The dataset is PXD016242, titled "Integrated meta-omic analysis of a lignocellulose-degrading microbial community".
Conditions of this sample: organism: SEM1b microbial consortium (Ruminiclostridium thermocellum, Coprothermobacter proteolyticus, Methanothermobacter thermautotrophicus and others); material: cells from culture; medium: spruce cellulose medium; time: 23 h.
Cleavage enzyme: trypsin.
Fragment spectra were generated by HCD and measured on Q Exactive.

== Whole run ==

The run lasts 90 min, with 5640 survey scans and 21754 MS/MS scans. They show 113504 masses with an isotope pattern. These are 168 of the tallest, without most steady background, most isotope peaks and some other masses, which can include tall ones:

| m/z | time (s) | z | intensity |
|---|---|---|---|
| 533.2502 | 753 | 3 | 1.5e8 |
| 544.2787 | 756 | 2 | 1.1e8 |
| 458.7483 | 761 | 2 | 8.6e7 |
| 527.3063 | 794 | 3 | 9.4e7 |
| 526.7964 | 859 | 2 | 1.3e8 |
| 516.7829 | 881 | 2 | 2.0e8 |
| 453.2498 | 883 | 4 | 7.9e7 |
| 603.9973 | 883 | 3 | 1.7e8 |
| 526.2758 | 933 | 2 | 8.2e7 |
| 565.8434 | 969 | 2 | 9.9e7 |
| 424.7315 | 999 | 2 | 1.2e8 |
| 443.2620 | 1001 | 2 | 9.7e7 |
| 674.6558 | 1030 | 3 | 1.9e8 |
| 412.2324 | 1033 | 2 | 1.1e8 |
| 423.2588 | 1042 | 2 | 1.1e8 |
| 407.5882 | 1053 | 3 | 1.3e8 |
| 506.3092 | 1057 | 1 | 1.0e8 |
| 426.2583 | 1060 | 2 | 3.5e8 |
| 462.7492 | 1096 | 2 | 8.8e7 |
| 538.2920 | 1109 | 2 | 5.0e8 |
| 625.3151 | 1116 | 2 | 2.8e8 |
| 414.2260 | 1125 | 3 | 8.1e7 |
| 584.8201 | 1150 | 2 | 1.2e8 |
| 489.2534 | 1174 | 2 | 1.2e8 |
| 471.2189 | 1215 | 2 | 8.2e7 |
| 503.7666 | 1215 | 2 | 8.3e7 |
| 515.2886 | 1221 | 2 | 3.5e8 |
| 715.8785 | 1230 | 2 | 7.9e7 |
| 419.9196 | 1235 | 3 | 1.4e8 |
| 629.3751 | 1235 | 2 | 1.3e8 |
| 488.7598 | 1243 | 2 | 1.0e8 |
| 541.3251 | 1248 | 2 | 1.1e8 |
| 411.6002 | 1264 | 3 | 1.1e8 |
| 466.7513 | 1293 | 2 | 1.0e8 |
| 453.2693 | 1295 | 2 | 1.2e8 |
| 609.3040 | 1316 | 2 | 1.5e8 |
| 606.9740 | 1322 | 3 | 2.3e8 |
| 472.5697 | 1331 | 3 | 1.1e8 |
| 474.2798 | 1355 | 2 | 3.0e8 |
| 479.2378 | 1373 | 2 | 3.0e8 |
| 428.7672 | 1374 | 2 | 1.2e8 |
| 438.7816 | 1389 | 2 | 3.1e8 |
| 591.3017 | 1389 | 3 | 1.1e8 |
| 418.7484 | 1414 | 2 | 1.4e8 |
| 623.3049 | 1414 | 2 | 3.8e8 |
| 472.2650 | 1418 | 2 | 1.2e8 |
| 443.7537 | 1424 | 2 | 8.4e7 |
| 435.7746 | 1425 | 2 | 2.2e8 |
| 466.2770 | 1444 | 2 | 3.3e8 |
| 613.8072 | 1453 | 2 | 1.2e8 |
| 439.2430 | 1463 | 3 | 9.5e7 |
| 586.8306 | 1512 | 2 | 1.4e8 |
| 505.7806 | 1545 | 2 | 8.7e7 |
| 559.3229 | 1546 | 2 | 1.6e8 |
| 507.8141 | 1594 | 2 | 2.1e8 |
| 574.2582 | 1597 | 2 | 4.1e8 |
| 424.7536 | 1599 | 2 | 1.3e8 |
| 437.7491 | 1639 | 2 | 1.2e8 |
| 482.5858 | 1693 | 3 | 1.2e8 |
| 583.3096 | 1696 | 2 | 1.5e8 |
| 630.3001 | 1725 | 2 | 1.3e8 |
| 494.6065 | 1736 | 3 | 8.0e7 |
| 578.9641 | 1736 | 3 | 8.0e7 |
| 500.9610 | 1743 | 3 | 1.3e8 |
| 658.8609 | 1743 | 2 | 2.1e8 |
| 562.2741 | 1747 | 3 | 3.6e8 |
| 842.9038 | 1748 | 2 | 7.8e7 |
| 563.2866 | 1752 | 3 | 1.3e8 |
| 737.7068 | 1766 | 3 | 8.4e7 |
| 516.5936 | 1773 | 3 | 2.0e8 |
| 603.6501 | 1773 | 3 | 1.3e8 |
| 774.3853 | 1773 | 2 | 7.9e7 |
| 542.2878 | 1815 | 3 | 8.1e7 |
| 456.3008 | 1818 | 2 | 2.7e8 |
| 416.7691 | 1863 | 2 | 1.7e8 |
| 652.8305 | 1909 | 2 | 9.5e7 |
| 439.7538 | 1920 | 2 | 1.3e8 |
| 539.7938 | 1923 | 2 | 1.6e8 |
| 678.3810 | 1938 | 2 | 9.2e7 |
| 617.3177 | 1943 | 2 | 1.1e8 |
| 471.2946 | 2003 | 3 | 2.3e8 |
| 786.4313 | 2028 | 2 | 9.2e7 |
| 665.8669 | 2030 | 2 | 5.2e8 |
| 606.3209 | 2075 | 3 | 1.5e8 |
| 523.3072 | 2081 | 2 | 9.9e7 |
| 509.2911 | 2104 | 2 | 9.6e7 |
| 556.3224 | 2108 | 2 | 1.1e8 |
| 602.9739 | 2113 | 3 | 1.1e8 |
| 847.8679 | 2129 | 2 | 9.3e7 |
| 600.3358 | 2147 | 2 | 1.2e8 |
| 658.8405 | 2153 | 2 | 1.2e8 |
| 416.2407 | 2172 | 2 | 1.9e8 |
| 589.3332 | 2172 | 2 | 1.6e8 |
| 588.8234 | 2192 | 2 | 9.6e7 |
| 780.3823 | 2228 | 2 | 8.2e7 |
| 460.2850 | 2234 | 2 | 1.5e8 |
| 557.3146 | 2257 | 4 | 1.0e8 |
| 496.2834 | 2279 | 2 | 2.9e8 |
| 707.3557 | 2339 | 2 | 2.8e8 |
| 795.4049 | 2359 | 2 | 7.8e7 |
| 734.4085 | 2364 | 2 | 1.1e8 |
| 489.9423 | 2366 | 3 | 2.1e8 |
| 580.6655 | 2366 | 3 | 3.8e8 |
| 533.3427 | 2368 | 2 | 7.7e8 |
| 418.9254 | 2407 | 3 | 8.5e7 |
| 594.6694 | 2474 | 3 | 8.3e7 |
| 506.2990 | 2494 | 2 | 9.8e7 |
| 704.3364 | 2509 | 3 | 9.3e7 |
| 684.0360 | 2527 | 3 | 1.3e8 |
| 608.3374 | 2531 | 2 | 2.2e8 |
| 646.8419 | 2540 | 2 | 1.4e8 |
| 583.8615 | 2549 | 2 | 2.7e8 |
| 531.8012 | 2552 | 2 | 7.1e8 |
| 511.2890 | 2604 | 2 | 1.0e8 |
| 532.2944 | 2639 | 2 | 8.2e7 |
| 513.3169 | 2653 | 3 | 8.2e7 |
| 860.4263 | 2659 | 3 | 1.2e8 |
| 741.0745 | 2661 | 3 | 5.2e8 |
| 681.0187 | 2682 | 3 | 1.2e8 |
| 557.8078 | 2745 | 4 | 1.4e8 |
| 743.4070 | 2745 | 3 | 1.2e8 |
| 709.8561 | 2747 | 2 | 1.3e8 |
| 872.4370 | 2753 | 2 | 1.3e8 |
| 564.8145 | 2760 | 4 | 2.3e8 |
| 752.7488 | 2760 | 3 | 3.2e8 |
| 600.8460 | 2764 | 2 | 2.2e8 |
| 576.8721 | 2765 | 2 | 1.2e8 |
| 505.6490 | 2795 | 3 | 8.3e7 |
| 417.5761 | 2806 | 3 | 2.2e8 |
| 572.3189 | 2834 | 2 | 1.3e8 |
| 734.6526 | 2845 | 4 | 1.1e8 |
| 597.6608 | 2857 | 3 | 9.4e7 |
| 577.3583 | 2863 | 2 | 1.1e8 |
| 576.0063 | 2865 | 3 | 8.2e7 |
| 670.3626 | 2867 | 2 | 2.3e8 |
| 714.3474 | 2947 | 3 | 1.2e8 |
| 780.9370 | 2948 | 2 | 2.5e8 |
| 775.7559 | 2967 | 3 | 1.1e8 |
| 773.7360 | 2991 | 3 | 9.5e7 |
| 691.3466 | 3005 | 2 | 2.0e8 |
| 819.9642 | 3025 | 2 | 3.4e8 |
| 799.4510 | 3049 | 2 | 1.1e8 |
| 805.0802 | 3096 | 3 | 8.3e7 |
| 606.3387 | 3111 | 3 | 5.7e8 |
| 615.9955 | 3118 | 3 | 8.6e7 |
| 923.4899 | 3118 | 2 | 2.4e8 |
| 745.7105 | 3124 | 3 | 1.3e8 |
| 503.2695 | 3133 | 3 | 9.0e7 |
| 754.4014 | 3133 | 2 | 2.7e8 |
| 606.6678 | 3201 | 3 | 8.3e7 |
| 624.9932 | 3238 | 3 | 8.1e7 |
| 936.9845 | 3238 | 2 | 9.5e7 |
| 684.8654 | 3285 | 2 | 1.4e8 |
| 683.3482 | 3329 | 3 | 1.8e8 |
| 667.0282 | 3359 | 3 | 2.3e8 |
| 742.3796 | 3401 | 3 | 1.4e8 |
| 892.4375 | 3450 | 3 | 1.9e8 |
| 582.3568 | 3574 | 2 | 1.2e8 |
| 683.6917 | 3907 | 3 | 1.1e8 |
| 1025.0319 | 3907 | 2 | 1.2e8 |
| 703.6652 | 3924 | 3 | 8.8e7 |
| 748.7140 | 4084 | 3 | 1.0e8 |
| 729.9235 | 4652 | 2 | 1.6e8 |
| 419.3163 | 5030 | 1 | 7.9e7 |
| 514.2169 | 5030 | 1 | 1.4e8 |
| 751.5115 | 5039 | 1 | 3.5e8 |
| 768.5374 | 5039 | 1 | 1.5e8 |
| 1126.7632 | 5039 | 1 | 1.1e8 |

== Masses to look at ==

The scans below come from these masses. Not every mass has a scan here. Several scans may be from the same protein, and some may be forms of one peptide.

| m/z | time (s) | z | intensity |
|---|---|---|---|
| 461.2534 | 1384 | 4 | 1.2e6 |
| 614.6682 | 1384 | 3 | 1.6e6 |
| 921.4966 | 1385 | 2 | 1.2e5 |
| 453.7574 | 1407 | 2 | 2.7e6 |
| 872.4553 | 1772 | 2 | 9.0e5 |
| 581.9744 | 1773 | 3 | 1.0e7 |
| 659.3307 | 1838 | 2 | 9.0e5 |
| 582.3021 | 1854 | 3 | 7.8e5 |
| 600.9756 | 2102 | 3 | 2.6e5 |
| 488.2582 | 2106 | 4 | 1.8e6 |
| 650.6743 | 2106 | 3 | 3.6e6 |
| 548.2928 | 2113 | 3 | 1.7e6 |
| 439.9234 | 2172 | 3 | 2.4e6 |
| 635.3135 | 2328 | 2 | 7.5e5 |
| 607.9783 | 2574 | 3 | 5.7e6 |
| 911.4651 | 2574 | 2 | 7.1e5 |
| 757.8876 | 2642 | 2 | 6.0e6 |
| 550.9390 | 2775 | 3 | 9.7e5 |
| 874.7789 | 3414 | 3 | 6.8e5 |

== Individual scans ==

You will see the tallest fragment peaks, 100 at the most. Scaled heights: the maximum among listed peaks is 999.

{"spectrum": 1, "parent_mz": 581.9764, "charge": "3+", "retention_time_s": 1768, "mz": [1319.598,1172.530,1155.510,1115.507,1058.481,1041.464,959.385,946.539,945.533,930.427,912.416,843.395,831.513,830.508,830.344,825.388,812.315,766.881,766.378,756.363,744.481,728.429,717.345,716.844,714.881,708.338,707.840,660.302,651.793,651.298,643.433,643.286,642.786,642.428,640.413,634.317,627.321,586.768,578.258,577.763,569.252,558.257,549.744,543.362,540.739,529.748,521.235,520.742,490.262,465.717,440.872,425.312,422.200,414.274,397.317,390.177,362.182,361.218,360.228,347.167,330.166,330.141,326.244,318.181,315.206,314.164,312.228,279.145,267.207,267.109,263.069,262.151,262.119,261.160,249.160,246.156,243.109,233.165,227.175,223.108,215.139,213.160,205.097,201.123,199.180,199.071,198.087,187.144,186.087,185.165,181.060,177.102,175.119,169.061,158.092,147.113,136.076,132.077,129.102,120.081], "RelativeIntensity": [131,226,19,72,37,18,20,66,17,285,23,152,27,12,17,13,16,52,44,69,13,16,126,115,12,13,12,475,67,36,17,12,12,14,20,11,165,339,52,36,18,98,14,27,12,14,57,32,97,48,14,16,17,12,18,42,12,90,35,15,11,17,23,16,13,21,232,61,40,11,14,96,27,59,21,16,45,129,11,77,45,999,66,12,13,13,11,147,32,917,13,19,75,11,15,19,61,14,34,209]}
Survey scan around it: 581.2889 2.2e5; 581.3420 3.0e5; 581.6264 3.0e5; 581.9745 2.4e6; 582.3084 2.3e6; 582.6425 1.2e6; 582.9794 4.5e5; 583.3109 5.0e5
Sequence: VLVIFGGQSSEHEVSR
ID confidence: confident, 99%
Could also be: none in contention
Protein: D-alanine--D-alanine ligase (ddl, A3DGS7, Acetivibrio thermocellus)
Labelled peaks:
213.16	b2
185.17	a2
660.30	y12 2+
586.77	y11 2+
930.43	y8
312.23	b3
1172.53	y11
120.08	F immonium
627.32	y5
843.40	y7
1319.60	y12
233.17	int IF-CO
717.35	y13 2+ isotope
716.84	y13 2+
558.26	y10 2+
490.26	y4
262.15	y2
361.22	y3
175.12	y1
1115.51	y10
756.36	y6
651.79	y12-NH3 2+
205.10	int FG
261.16	int IF
521.24	y9-NH3 2+
766.88	y14 2+ isotope
578.26	y11-NH3 2+
465.72	y8 2+
243.11	int GGQ
766.38	y14 2+
390.18	int FGGQ
1058.48	y9
577.76	y11-H2O 2+
651.30	y12-H2O 2+
360.23	int VIF
520.74	y9-H2O 2+
186.09	int GQ
262.12	int FGG
912.42	y8-H2O
326.24	int LVI
314.16	y5 2+
1155.51	y11-NH3
177.10	int FG-CO
397.32	a4
1041.46	y9-NH3
422.20	y7 2+
330.14	int GGQS
425.31	b4
318.18	int IFG
158.09	y1-NH3
529.75	y9 2+
549.74	y10-NH3 2+
825.39	y7-H2O
708.34	y13-H2O 2+ isotope
707.84	y13-H2O 2+
267.11	int EH

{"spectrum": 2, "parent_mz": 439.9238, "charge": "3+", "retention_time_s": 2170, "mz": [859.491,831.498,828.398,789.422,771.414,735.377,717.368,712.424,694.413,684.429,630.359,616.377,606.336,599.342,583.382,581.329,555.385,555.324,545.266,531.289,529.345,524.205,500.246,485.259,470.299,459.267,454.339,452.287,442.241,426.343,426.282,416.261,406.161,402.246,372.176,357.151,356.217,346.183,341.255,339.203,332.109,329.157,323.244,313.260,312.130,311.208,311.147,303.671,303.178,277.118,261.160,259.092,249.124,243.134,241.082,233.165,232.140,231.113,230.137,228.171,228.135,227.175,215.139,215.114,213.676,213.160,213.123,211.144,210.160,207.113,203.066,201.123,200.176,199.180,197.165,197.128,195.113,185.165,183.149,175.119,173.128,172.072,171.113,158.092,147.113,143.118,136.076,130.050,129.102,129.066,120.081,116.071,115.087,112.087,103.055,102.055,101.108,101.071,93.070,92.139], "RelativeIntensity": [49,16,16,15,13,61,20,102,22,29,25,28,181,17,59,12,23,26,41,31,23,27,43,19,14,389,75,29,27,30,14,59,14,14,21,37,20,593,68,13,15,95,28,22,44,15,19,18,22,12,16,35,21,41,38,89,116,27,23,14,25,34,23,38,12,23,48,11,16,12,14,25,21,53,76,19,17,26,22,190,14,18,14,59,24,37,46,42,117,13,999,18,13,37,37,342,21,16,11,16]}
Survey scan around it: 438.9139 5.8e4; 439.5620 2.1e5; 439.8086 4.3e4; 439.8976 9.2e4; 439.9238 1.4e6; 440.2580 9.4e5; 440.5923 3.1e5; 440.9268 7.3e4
Sequence: KVLIEEFINGR
ID confidence: confident, 99%
Could also be: none in contention
Protein: D-alanine--D-alanine ligase (ddl, A3DGS7, Acetivibrio thermocellus)
Labelled peaks:
120.08	F immonium
346.18	y3
459.27	y4
102.06	E immonium
175.12	y1
606.34	y5
232.14	y2
712.42	b6
329.16	y3-NH3
233.17	int FI-CO
454.34	b4
341.26	b3
735.38	y6
158.09	y1-NH3
583.38	b5
199.18	int LI-CO
859.49	b7
243.13	int IE
241.08	int EE-H2O
215.11	y2-NH3
112.09	R-NH3 immonium
259.09	int EE
227.18	int LI
426.34	a4
684.43	a6
323.24	b3-H2O
442.24	y4-NH3
185.17	int VL-CO
228.14	int IN
230.14	y4 2+
215.14	int IE-CO
213.16	int VL
555.39	a5
313.26	a3
694.41	b6-H2O
101.11	a1
372.18	int IEE
200.18	a2
249.12	int EF-CO
356.22	int LIE
717.37	y6-H2O
485.26	int LIEE
303.67	y5 2+
172.07	int NG
831.50	a7
261.16	int FI
210.16	b2-H2O
228.17	b2
406.16	int EEF
277.12	int EF
211.14	b2-NH3
Likely co-fragmented peptide: VRGIEFSLLQR (3+), giving y2 303.18, y3 416.26, b4 426.28, y4 529.35, b5 555.32, y5 616.38, b7 789.42

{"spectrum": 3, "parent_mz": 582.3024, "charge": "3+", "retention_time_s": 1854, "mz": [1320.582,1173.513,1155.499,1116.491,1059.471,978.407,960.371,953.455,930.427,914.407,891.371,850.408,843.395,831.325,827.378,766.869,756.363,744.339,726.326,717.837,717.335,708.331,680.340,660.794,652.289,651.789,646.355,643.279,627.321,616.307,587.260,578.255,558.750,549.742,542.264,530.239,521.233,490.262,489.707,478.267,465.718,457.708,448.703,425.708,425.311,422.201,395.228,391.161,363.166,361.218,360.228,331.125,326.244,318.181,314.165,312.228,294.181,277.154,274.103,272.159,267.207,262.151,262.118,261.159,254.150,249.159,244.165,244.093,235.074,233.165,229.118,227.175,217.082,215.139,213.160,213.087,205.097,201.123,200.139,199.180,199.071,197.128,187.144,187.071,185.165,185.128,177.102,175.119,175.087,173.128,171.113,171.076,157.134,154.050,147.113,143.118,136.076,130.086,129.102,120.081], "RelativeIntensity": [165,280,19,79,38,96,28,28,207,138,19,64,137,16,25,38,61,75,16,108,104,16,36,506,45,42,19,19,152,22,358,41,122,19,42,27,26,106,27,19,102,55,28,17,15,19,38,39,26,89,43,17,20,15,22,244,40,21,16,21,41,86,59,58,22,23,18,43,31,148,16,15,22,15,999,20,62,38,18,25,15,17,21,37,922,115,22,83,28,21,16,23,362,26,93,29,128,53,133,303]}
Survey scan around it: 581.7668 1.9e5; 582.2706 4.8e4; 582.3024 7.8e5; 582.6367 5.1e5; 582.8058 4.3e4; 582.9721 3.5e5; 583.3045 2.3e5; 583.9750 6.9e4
Compared with scan 1, the neutral mass is about 0.98 Da heavier. The peaks in common include scan 1's y4, y5, y5 2+, y6, y7, y7 2+, y8 and y8 2+. Moved by the same mass, divided by the ion's charge: that scan's y9 to 1059.47, y9 2+ to 530.24, y10 to 1116.49, y10 2+ to 558.75, y11 to 1173.51.
Sequence: VLVIFGGQ(+0.98)SSEHEVSR
ID confidence: confident, 98%
Could also be: none in contention
Protein: D-alanine--D-alanine ligase (ddl, A3DGS7, Acetivibrio thermocellus)
Labelled peaks:
213.16	b2
185.17	a2
660.79	y12 2+
587.26	y11 2+
120.08	F immonium
1173.51	y11
312.23	b3
930.43	y8
1320.58	y12
627.32	y5
233.17	int IF-CO
843.40	y7
558.75	y10 2+
717.84	y13 2+ isotope
490.26	y4
717.34	y13 2+
465.72	y8 2+
361.22	y3
262.15	y2
175.12	y1
1116.49	y10
205.10	int FG
756.36	y6
262.12	int FGG
261.16	int IF
652.29	y12-H2O 2+ isotope
244.09	int GGQ(+0.98)
360.23	int VIF
651.79	y12-H2O 2+
578.26	y11-H2O 2+
391.16	int FGGQ(+0.98)
766.87	y14 2+
201.12	int EV-CO
1059.47	y9
187.07	int GQ(+0.98)
530.24	y9 2+
521.23	y9-H2O 2+
177.10	int FG-CO
314.17	y5 2+
217.08	int Q(+0.98)S
326.24	int LVI
549.74	y10-H2O 2+
1155.50	y11-H2O
422.20	y7 2+
331.13	int GGQ(+0.98)S
274.10	int GQ(+0.98)S
229.12	int EV
708.33	y13-H2O 2+
425.31	b4
199.07	int Q(+0.98)S-H2O
318.18	int IFG

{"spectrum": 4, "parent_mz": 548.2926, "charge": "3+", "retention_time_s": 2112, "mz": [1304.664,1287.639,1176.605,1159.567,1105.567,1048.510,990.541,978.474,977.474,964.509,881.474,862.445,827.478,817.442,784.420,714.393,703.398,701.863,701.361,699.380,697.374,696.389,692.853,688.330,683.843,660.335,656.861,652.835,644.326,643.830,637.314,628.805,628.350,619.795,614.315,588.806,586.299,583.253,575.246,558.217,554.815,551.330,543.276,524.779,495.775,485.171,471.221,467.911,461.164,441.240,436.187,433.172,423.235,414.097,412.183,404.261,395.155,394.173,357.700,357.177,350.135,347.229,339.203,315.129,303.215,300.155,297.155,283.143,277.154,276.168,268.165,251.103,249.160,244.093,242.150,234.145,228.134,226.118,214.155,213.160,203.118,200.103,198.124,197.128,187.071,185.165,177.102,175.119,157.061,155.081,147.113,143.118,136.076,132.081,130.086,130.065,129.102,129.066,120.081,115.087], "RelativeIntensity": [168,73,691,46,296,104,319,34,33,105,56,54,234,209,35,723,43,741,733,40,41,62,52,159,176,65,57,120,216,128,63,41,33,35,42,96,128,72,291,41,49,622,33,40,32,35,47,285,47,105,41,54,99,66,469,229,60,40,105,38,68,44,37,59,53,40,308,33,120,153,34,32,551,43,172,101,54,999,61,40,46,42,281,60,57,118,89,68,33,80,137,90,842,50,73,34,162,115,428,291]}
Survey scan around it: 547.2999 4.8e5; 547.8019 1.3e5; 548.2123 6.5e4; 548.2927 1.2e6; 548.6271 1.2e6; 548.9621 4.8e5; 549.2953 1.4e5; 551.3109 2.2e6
Sequence: AGIPQADYLYFTRK
ID confidence: confident, 99%
Could also be: none in contention
Protein: D-alanine--D-alanine ligase (ddl, A3DGS7, Acetivibrio thermocellus)
Labelled peaks:
226.12	int PQ
136.08	Y immonium
701.86	y11 2+ isotope
701.36	y11 2+
714.39	y5
1176.61	y9
551.33	y4
249.16	int YL-CO
412.18	int PQAD
120.08	F immonium
990.54	y7
297.16	int PQA
1105.57	y8
575.25	int PQADY
467.91	y11 3+
198.12	int PQ-CO
827.48	y6
404.26	y3
644.33	y10-NH3 2+
242.15	b3
1304.66	y10
129.10	y1-H2O
688.33	int PQADYL
276.17	y4 2+
147.11	y1
643.83	y10-H2O 2+
652.84	y10 2+
277.15	int YL
129.07	b2
357.70	y5 2+
588.81	y9 2+
130.09	y1-NH3
1287.64	y10-NH3
350.14	int ADY
696.39	y5-H2O
214.16	a3
315.13	int QAD
187.07	int AD
303.22	y2
692.85	y11-NH3 2+
1159.57	y9-NH3
200.10	int QA
339.20	b4
268.17	int GIP
495.78	y7 2+

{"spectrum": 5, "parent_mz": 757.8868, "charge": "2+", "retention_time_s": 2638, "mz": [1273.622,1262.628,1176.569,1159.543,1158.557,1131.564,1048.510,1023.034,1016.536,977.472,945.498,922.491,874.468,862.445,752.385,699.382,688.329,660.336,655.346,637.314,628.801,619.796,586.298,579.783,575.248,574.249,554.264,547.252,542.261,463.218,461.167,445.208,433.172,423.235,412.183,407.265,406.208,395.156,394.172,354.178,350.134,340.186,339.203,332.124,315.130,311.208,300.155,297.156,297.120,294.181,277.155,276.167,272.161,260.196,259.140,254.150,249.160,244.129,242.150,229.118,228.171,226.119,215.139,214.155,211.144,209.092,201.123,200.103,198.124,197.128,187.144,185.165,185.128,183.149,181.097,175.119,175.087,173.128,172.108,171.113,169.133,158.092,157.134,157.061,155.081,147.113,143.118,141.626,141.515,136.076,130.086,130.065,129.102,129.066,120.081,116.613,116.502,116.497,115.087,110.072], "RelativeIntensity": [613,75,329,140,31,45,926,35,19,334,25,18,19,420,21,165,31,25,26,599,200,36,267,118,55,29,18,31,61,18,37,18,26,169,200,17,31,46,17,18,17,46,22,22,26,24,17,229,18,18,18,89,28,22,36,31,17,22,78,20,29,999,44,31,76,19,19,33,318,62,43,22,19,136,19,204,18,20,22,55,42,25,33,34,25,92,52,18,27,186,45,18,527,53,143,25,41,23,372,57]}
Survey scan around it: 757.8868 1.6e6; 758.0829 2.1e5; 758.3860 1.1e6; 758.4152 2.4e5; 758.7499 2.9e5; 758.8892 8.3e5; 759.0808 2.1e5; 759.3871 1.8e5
Against scan 4, this peptide measures about 128.10 Da lighter. The peaks in common include that scan's b2, b3 and b4. Moved by the same mass: scan 4's y2 to 175.12 (y1 here), y3 to 276.17 (y2 here), y4 to 423.24 (y3 here), y5 to 586.30 (y4 here), y6 to 699.38 (y5 here).
Sequence: AGIPQADYLYFTR
ID confidence: confident, 99%
Could also be: none in contention
Protein: D-alanine--D-alanine ligase (ddl, A3DGS7, Acetivibrio thermocellus)
Labelled peaks:
226.12	int PQ
1048.51	y8
1273.62	y10
637.31	y10 2+
862.45	y6
977.47	y7
1176.57	y9
198.12	int PQ-CO
586.30	y4
297.16	int PQA
175.12	y1
412.18	int PQAD
628.80	y10-NH3 2+
136.08	Y immonium
423.24	y3
699.38	y5
120.08	F immonium
1159.54	y9-NH3
183.15	int IP-CO
579.78	y9-H2O 2+
276.17	y2
242.15	b3
211.14	int IP
575.25	int PQADY
171.11	int GI
129.07	b2
143.12	int GI-CO
259.14	y2-NH3
200.10	int QA
214.16	a3
406.21	y3-NH3
688.33	int PQADYL
1158.56	y9-H2O
315.13	int QAD
158.09	y1-NH3
311.21	a4
172.11	int QA-CO
339.20	b4
277.16	int YL
463.22	int ADYL
350.13	int ADY
249.16	int YL-CO

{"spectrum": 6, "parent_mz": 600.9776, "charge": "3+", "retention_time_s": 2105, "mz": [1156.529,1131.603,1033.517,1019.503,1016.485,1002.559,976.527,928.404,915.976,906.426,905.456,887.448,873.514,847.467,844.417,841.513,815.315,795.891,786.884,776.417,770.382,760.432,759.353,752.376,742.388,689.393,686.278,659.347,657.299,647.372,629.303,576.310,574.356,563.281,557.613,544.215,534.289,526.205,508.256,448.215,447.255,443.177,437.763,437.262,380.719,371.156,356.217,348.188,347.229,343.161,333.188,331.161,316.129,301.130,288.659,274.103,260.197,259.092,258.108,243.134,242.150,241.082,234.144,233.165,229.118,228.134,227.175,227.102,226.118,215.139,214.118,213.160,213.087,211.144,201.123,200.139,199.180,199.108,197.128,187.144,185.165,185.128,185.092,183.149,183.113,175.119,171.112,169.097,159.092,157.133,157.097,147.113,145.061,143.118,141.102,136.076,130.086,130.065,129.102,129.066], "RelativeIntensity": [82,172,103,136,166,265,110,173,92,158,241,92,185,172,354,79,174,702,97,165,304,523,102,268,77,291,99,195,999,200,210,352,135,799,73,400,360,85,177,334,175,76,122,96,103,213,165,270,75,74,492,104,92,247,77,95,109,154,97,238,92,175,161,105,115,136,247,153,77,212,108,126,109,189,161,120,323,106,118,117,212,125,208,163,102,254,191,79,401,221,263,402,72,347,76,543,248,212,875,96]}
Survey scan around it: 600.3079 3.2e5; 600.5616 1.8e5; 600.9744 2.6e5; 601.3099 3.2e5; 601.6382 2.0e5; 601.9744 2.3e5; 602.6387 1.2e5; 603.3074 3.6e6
Sequence: IPSGEWEEIALKDGTR
ID confidence: confident, 99%
Could also be: none in contention
Protein: D-alanine--D-alanine ligase (ddl, A3DGS7, Acetivibrio thermocellus)
Labelled peaks:
563.28	y15 3+
795.89	y14 2+
760.43	y7
333.19	y3
159.09	W immonium
844.42	y15 2+
576.31	y5
448.22	y4
689.39	y6
752.38	y13 2+
1002.56	y9
175.12	y1
371.16	int PSGE
659.35	y11 2+
211.14	b2
873.51	y8
928.40	b8
1131.60	y10
183.15	a2
380.72	y7 2+
686.28	int PSGEWE
786.88	y14-H2O 2+
437.26	y8 2+
274.10	int SGE
288.66	y5 2+

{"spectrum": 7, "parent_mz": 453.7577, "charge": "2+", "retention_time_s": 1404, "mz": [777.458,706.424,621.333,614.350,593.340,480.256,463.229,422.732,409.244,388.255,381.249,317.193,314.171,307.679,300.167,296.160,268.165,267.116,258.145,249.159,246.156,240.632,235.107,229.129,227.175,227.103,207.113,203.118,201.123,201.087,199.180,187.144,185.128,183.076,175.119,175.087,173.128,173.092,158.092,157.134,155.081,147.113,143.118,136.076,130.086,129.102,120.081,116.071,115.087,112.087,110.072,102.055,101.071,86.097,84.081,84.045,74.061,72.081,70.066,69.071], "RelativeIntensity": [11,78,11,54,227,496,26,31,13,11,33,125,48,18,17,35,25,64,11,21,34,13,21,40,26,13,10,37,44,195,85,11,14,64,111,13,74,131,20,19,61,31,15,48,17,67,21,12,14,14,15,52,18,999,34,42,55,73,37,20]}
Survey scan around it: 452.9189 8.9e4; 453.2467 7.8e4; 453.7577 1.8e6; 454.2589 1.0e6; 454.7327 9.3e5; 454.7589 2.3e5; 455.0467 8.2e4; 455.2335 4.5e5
Sequence: EALIYAAR
ID confidence: confident, 99%
Could also be: none in contention
Protein: D-alanine--D-alanine ligase (ddl, A3DGS7, Acetivibrio thermocellus)
Labelled peaks:
86.10	L/I immonium
480.26	y4
593.34	y5
201.09	b2
173.09	a2
317.19	y3
175.12	y1
199.18	int LI-CO
706.42	y6
183.08	b2-H2O
102.06	a1
136.08	Y immonium
314.17	b3
84.05	E-H2O immonium
229.13	y2-NH3
296.16	b3-H2O
246.16	y2
463.23	y4-NH3
227.18	int LI
235.11	int YA
158.09	y1-NH3
157.13	int AL-CO
300.17	y3-NH3
112.09	R-NH3 immonium
185.13	int AL
409.24	b4-H2O
240.63	y4 2+
777.46	y7
207.11	int YA-CO

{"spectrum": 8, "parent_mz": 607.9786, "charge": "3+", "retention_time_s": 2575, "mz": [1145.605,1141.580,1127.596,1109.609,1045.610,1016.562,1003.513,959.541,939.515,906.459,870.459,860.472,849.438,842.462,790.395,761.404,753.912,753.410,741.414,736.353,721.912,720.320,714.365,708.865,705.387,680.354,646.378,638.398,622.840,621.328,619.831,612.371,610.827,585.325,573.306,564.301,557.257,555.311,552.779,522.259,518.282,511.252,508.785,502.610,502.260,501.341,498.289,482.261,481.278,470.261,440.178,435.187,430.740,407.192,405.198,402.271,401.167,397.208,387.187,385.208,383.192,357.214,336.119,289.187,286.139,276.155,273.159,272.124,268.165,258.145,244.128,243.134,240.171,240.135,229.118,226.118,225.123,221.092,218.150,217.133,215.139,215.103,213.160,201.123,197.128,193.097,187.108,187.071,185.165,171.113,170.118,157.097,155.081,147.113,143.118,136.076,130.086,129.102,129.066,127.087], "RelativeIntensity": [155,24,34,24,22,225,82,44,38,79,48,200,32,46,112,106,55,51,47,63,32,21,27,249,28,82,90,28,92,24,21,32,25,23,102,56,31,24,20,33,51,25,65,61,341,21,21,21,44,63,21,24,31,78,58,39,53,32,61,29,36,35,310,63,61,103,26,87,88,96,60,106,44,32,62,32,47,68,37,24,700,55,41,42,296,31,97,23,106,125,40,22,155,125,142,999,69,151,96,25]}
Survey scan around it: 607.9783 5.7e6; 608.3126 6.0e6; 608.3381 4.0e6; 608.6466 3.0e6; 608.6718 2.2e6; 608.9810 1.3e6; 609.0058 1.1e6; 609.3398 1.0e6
Sequence: EIYGDVEGVVDKIEEK
ID confidence: confident, 99%
Could also be: none in contention
Protein: D-alanine--D-alanine ligase (ddl, A3DGS7, Acetivibrio thermocellus)
Labelled peaks:
136.08	Y immonium
215.14	a2
336.12	int YGD
708.87	y13 2+
1016.56	y9
860.47	y7
1145.61	y10
129.10	y1-H2O
147.11	y1
790.40	y14 2+
243.13	b2
761.40	y6
276.16	y2
573.31	y10 2+
187.11	int DV-CO
258.15	y2-H2O
622.84	y11 2+
646.38	y5
272.12	int GDV
680.35	y12 2+
130.09	y1-NH3
221.09	int YG
508.79	y9 2+
229.12	int VE
286.14	int VEG
387.19	y3-H2O
244.13	int DK
405.20	y3
564.30	y10-H2O 2+
215.10	int DV
401.17	int GDVE
518.28	y4
225.12	b2-H2O
842.46	y7-H2O
959.54	y8
201.12	int VE-CO
357.21	int DKI
1127.60	y10-H2O
193.10	int YG-CO
430.74	y7 2+
385.21	int VEGV
435.19	int YGDV
187.07	int EG
157.10	int GV
Likely co-fragmented peptide: VLPGIDVLM(+15.99)DK (2+), giving b2 213.16, y4 522.26, y5 621.33, y6 736.35, y7 849.44, y8 906.46, y9 1003.51

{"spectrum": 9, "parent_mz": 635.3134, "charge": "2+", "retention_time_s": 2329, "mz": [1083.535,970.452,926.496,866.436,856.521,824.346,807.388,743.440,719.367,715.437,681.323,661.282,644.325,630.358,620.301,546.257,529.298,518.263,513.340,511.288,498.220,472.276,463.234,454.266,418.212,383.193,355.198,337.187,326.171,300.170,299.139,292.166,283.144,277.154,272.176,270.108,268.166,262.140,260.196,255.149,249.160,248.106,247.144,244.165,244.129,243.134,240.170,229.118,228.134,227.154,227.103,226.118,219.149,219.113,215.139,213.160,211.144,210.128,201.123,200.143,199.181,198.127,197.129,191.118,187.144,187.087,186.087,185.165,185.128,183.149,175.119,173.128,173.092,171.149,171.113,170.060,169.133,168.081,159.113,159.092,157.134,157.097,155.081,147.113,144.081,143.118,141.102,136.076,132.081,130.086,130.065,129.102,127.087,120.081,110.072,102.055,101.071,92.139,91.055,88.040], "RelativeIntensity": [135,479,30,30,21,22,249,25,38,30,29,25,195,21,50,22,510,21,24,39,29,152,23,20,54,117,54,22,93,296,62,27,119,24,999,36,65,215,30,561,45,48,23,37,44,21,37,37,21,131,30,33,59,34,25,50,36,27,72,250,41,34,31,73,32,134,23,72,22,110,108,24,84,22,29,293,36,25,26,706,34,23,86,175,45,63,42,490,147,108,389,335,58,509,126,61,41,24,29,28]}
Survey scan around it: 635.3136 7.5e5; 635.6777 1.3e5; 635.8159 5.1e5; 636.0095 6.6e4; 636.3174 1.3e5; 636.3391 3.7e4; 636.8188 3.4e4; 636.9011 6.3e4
Sequence: WLYYDGPIDK
ID confidence: confident, 99%
Could also be: none in contention
Protein: D-alanine--D-alanine ligase (ddl, A3DGS7, Acetivibrio thermocellus)
Labelled peaks:
272.18	a2
159.09	W immonium
529.30	y5
136.08	Y immonium
970.45	y8
129.10	y1-H2O
300.17	b2
807.39	y7
262.14	y2
644.33	y6
147.11	y1
472.28	y4
1083.54	y9
383.19	int DGPI
183.15	int PI-CO
130.09	y1-NH3
326.17	int PID
155.08	int GP
201.12	int ID-CO
268.17	int GPI
127.09	int GP-CO
249.16	int LY-CO
244.13	y2-H2O
511.29	y5-H2O
229.12	int ID
211.14	int PI
270.11	int DGP
88.04	D immonium
277.15	int LY
463.23	b3
454.27	y4-H2O

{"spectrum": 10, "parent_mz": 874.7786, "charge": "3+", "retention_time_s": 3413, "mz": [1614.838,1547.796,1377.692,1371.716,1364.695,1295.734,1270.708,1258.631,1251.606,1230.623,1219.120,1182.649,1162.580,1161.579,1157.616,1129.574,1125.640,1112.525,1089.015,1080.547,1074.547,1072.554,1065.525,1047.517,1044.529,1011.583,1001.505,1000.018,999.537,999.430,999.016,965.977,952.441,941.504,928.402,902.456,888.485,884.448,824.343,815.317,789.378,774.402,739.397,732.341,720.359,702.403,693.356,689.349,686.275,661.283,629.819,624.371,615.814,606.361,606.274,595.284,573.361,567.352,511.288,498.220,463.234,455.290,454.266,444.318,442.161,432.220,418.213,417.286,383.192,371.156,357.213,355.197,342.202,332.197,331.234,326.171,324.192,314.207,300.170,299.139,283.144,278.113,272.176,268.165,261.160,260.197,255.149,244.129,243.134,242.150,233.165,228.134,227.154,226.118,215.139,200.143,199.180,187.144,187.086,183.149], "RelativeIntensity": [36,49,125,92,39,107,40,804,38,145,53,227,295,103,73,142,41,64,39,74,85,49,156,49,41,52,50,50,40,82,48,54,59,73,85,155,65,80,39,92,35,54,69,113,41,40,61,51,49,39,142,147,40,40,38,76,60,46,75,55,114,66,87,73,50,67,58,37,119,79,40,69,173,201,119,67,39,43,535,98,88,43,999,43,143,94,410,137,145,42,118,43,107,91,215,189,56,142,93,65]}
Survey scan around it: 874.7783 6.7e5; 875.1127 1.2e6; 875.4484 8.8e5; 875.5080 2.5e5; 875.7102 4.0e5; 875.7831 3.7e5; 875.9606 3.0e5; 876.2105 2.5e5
Compared with scan 9, this peptide measures about 1352.70 Da heavier. Recurring here: scan 9's b2 and b3. Moved by the same mass: that scan's y2 to 1614.84 (y14 here).
Sequence: WLYYDGPIDKIPSGEWEEIALK
ID confidence: confident, 99%
Could also be: none in contention
Protein: D-alanine--D-alanine ligase (ddl, A3DGS7, Acetivibrio thermocellus)
Labelled peaks:
272.18	a2
1258.63	y11
300.17	b2
629.82	y11 2+
383.19	int DGPI
331.23	y3
463.23	b3
1161.58	y10
260.20	y2
1371.72	y12
454.27	int PIDK
1074.55	y9
371.16	int PSGE
1080.55	y19 2+
444.32	y4
941.50	y17 2+
355.20	int IPSG
326.17	int PID
888.49	y7
573.36	y5
952.44	b16-NH3 2+
442.16	int YYD
686.28	int PSGEWE
999.02	y18 2+
567.35	int PIDKI
268.17	int GPI
314.21	y3-NH3
702.40	y6
357.21	int IDK
1364.70	b11
1251.61	b10
1614.84	y14
Likely co-fragmented peptide: TLVSAGADKNSLIQVAYGYGLFTGGLGIHYGAER (4+), giving b2 215.14, y4 432.22, y5 595.28, y6 732.34, b11 1044.53, y10 1072.55, y11 1129.57, b12 1157.62, y12 1230.62, b13 1270.71, y13 1377.69, y15 1547.80

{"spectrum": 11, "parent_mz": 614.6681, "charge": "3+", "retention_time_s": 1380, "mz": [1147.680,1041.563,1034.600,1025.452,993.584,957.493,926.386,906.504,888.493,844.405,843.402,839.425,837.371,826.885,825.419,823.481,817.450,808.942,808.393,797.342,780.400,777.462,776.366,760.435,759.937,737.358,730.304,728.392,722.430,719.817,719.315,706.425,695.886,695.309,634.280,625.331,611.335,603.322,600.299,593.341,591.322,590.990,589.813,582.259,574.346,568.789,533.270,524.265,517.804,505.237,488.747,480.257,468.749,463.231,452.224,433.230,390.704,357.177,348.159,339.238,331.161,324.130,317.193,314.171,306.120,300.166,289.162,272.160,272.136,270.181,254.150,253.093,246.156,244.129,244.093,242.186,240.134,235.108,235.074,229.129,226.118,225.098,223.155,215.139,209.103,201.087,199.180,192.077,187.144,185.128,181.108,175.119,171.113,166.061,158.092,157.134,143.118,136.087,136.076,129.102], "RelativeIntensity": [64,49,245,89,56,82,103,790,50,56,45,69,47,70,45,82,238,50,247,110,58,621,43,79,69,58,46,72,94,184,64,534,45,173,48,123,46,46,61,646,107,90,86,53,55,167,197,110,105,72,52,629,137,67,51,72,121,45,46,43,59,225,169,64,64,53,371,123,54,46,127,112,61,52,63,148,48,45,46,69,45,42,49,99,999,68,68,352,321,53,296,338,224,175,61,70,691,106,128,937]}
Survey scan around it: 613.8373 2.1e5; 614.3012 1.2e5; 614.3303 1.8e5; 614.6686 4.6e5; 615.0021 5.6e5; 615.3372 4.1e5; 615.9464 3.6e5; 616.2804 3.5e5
Compared with scan 7, the neutral mass is about 935.48 Da heavier. Shared peaks include that scan's y1, y2, y3, y4, y5, y6 and y7.
Sequence: AHDKNELKEALIYAAR
ID confidence: confident, 99%
Could also be: none in contention
Protein: D-alanine--D-alanine ligase (ddl, A3DGS7, Acetivibrio thermocellus)
Labelled peaks:
209.10	b2
906.50	y8
593.34	y5
480.26	y4
777.46	y7
706.43	y6
175.12	y1
181.11	a2
808.39	b7
1034.60	y9
817.45	y14 2+
324.13	b3
533.27	b9 2+
695.31	b6
317.19	y3
568.79	b10 2+
242.19	int LK
468.75	b8 2+
136.08	Y immonium
625.33	b11 2+
253.09	int HD
524.27	b9-H2O 2+
591.32	y15 3+ isotope
517.80	y9 2+
590.99	y15 3+
760.44	y7-NH3
157.13	int AL-CO
759.94	y13 2+
229.13	y2-NH3
201.09	int EA
463.23	y4-NH3
306.12	b3-H2O
1147.68	y10
314.17	int EAL
244.09	int NE
246.16	y2
158.09	y1-NH3
780.40	a7
574.35	y10 2+
300.17	y3-NH3
185.13	int AL
244.13	int DK
452.22	b4
808.94	y14-NH3 2+
888.49	y8-H2O
348.16	b6 2+
695.89	y12 2+
357.18	int NEL
235.11	int YA
225.10	int HD-CO

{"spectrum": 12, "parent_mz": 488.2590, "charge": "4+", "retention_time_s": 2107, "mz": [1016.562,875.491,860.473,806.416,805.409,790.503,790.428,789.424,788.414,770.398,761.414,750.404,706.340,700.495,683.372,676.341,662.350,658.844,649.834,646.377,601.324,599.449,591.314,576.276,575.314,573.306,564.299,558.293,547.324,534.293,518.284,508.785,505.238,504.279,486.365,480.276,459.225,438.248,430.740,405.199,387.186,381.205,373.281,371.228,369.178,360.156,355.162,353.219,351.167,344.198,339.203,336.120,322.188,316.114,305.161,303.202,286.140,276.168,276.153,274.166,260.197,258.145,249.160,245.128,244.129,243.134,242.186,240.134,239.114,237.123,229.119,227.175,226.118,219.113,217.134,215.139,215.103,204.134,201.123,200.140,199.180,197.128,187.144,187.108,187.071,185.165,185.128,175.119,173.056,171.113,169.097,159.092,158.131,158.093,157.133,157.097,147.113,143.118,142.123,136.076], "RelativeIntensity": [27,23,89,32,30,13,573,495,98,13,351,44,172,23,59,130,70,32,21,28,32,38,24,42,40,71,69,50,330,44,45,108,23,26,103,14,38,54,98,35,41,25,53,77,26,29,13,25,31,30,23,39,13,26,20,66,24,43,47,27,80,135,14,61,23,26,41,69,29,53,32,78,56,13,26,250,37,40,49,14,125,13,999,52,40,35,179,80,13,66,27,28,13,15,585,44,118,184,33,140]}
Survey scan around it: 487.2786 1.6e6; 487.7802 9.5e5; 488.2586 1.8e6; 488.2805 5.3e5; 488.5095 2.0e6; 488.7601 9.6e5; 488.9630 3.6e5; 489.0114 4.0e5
Compared with scan 8, this peptide measures about 128.09 Da heavier. Shared peaks include scan 8's y3, y4, y5, y7, y7 2+, y9, y9 2+ and y10 2+. Moved by the same mass: scan 8's b2 to 371.23 (b3 here).
Sequence: KEIYGDVEGVVDKIEEK
ID confidence: confident, 99%
Could also be: none in contention
Protein: D-alanine--D-alanine ligase (ddl, A3DGS7, Acetivibrio thermocellus)
Labelled peaks:
706.34	b6
136.08	Y immonium
258.15	b2
147.11	y1
508.79	y9 2+
430.74	y7 2+
860.47	y7
371.23	b3
573.31	y10 2+
240.13	b2-H2O
564.30	y10-H2O 2+
276.15	y2
518.28	y4
534.29	b4
387.19	y3-H2O
336.12	int YGD
405.20	y3
805.41	b7
646.38	y5
1016.56	y9
381.21	y6 2+
353.22	b3-H2O
591.31	b5
286.14	int VEG
480.28	y8 2+

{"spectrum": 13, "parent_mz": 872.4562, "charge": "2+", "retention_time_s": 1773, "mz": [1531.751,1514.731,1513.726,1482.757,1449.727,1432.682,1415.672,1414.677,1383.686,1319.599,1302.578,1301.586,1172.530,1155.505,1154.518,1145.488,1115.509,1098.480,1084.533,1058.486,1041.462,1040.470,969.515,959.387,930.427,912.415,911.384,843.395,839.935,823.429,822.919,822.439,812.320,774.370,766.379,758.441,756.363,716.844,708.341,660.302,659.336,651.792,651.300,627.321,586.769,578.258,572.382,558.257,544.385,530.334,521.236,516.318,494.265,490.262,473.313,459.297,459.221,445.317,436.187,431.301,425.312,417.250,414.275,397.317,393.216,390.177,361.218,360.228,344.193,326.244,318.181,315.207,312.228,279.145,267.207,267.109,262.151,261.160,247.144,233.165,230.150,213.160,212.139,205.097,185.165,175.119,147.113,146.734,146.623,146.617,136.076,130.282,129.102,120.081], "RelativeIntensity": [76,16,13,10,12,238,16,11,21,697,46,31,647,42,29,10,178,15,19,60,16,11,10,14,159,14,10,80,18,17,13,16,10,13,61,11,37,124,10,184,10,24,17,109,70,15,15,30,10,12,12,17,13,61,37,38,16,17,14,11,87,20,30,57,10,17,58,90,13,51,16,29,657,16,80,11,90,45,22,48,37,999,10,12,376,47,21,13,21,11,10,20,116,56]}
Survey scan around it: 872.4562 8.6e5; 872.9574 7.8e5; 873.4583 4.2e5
Same neutral mass as scan 1, at another charge and at about the same time. The peaks in common include that scan's y10, y10 2+, y11, y11 2+, y12, y12 2+, y13 2+ and y14 2+.
Sequence: VLVIFGGQSSEHEVSR
ID confidence: confident, 99%
Could also be: none in contention
Protein: D-alanine--D-alanine ligase (ddl, A3DGS7, Acetivibrio thermocellus)
Labelled peaks:
213.16	b2
1319.60	y12
312.23	b3
1172.53	y11
185.17	a2
1432.68	y13
660.30	y12 2+
1115.51	y10
930.43	y8
716.84	y13 2+
627.32	y5
360.23	int VIF
262.15	y2
425.31	b4
843.40	y7
1531.75	y14
586.77	y11 2+
766.38	y14 2+
490.26	y4
1058.49	y9
361.22	y3
397.32	a4
120.08	F immonium
326.24	int LVI
233.17	int IF-CO
175.12	y1
1302.58	y12-NH3
261.16	int IF
1155.51	y11-NH3
473.31	int LVIF
756.36	y6
1301.59	y12-H2O
558.26	y10 2+
1154.52	y11-H2O
651.79	y12-NH3 2+
1383.69	b13
417.25	int VIFG
823.43	y15 2+ isotope
390.18	int FGGQ
651.30	y12-H2O 2+
1041.46	y9-NH3
318.18	int IFG
1415.67	y13-H2O isotope
1514.73	y14-NH3
1098.48	y10-NH3
572.38	b5
578.26	y11-NH3 2+
912.42	y8-H2O
1513.73	y14-H2O
822.92	y15 2+
344.19	y3-NH3
521.24	y9-NH3 2+
205.10	int FG
1414.68	y13-H2O
267.11	int EH
1040.47	y9-H2O
1482.76	b14
544.39	a5

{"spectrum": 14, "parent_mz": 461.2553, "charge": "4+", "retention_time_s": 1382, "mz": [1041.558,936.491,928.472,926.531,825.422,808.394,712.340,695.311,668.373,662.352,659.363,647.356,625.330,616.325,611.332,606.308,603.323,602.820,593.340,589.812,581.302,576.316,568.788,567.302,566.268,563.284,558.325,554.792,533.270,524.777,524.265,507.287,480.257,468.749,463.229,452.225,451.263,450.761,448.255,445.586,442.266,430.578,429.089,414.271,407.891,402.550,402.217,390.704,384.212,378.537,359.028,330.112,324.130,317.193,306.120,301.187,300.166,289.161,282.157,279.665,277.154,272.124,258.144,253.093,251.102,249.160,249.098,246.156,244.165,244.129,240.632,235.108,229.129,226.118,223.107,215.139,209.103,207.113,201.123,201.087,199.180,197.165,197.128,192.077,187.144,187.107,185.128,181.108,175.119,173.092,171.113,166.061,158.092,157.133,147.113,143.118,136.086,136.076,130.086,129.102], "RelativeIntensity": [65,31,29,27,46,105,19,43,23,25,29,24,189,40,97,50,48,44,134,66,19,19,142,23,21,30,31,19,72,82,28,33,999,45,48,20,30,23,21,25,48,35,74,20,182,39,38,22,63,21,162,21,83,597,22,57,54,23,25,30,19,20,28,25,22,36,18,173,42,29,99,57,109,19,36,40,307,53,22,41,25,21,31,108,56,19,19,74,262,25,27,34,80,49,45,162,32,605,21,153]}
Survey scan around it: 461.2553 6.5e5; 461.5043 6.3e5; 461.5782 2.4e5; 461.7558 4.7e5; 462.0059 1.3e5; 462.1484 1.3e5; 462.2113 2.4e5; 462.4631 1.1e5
The same neutral mass as scan 11, at another charge and at about the same time. Recurring here: that scan's b9 2+, b10 2+, b11 2+, y1, y2, y3, y4 and y5.
Sequence: AHDKNELKEALIYAAR
ID confidence: confident, 99%
Could also be: none in contention
Protein: D-alanine--D-alanine ligase (ddl, A3DGS7, Acetivibrio thermocellus)
Labelled peaks:
480.26	y4
136.08	Y immonium
317.19	y3
209.10	b2
175.12	y1
625.33	b11 2+
246.16	y2
568.79	b10 2+
593.34	y5
229.13	y2-NH3
808.39	b7
240.63	y4 2+
324.13	b3
158.09	y1-NH3
181.11	a2
533.27	b9 2+
235.11	int YA
300.17	y3-NH3
207.11	int YA-CO
157.13	int AL-CO
442.27	int LKEA
463.23	y4-NH3
468.75	b8 2+
695.31	b6
201.09	int EA
616.33	b11-H2O 2+
249.16	int IY-CO
936.49	b8
244.13	int DK
524.27	b9-H2O 2+
258.14	int KE
173.09	int EA-CO
253.09	int HD
306.12	b3-H2O
566.27	b5
452.23	b4
576.32	y5-NH3
277.15	int IY
185.13	int AL

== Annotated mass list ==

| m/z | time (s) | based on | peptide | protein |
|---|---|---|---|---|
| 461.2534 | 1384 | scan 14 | AHDKNELKEALIYAAR | ddl |
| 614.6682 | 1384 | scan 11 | AHDKNELKEALIYAAR | ddl |
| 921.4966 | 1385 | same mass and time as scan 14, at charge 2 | AHDKNELKEALIYAAR | ddl |
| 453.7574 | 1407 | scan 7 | EALIYAAR | ddl |
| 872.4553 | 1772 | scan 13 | VLVIFGGQSSEHEVSR | ddl |
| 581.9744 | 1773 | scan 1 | VLVIFGGQSSEHEVSR | ddl |
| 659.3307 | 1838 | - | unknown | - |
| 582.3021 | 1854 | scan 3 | VLVIFGGQ(+0.98)SSEHEVSR | ddl |
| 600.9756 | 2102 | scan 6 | IPSGEWEEIALKDGTR | ddl |
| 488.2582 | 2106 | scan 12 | KEIYGDVEGVVDKIEEK | ddl |
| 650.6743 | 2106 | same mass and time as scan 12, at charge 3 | KEIYGDVEGVVDKIEEK | ddl |
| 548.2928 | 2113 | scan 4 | AGIPQADYLYFTRK | ddl |
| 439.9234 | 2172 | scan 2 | KVLIEEFINGR | ddl |
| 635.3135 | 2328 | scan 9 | WLYYDGPIDK | ddl |
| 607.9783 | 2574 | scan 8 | EIYGDVEGVVDKIEEK | ddl |
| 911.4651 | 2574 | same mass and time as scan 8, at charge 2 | EIYGDVEGVVDKIEEK | ddl |
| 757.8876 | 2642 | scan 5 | AGIPQADYLYFTR | ddl |
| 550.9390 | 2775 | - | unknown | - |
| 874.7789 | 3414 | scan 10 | WLYYDGPIDKIPSGEWEEIALK | ddl |

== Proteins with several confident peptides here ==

- Scans 1, 2, 3, 4, 5, 6, 7, 8, 9, 10, 11, 12, 13 and 14: 11 peptides of D-alanine--D-alanine ligase (ddl, A3DGS7, Acetivibrio thermocellus). These scans cover residues 7-22, 50-75, 161-190, 211-226 and 230-240 of its 376 residues.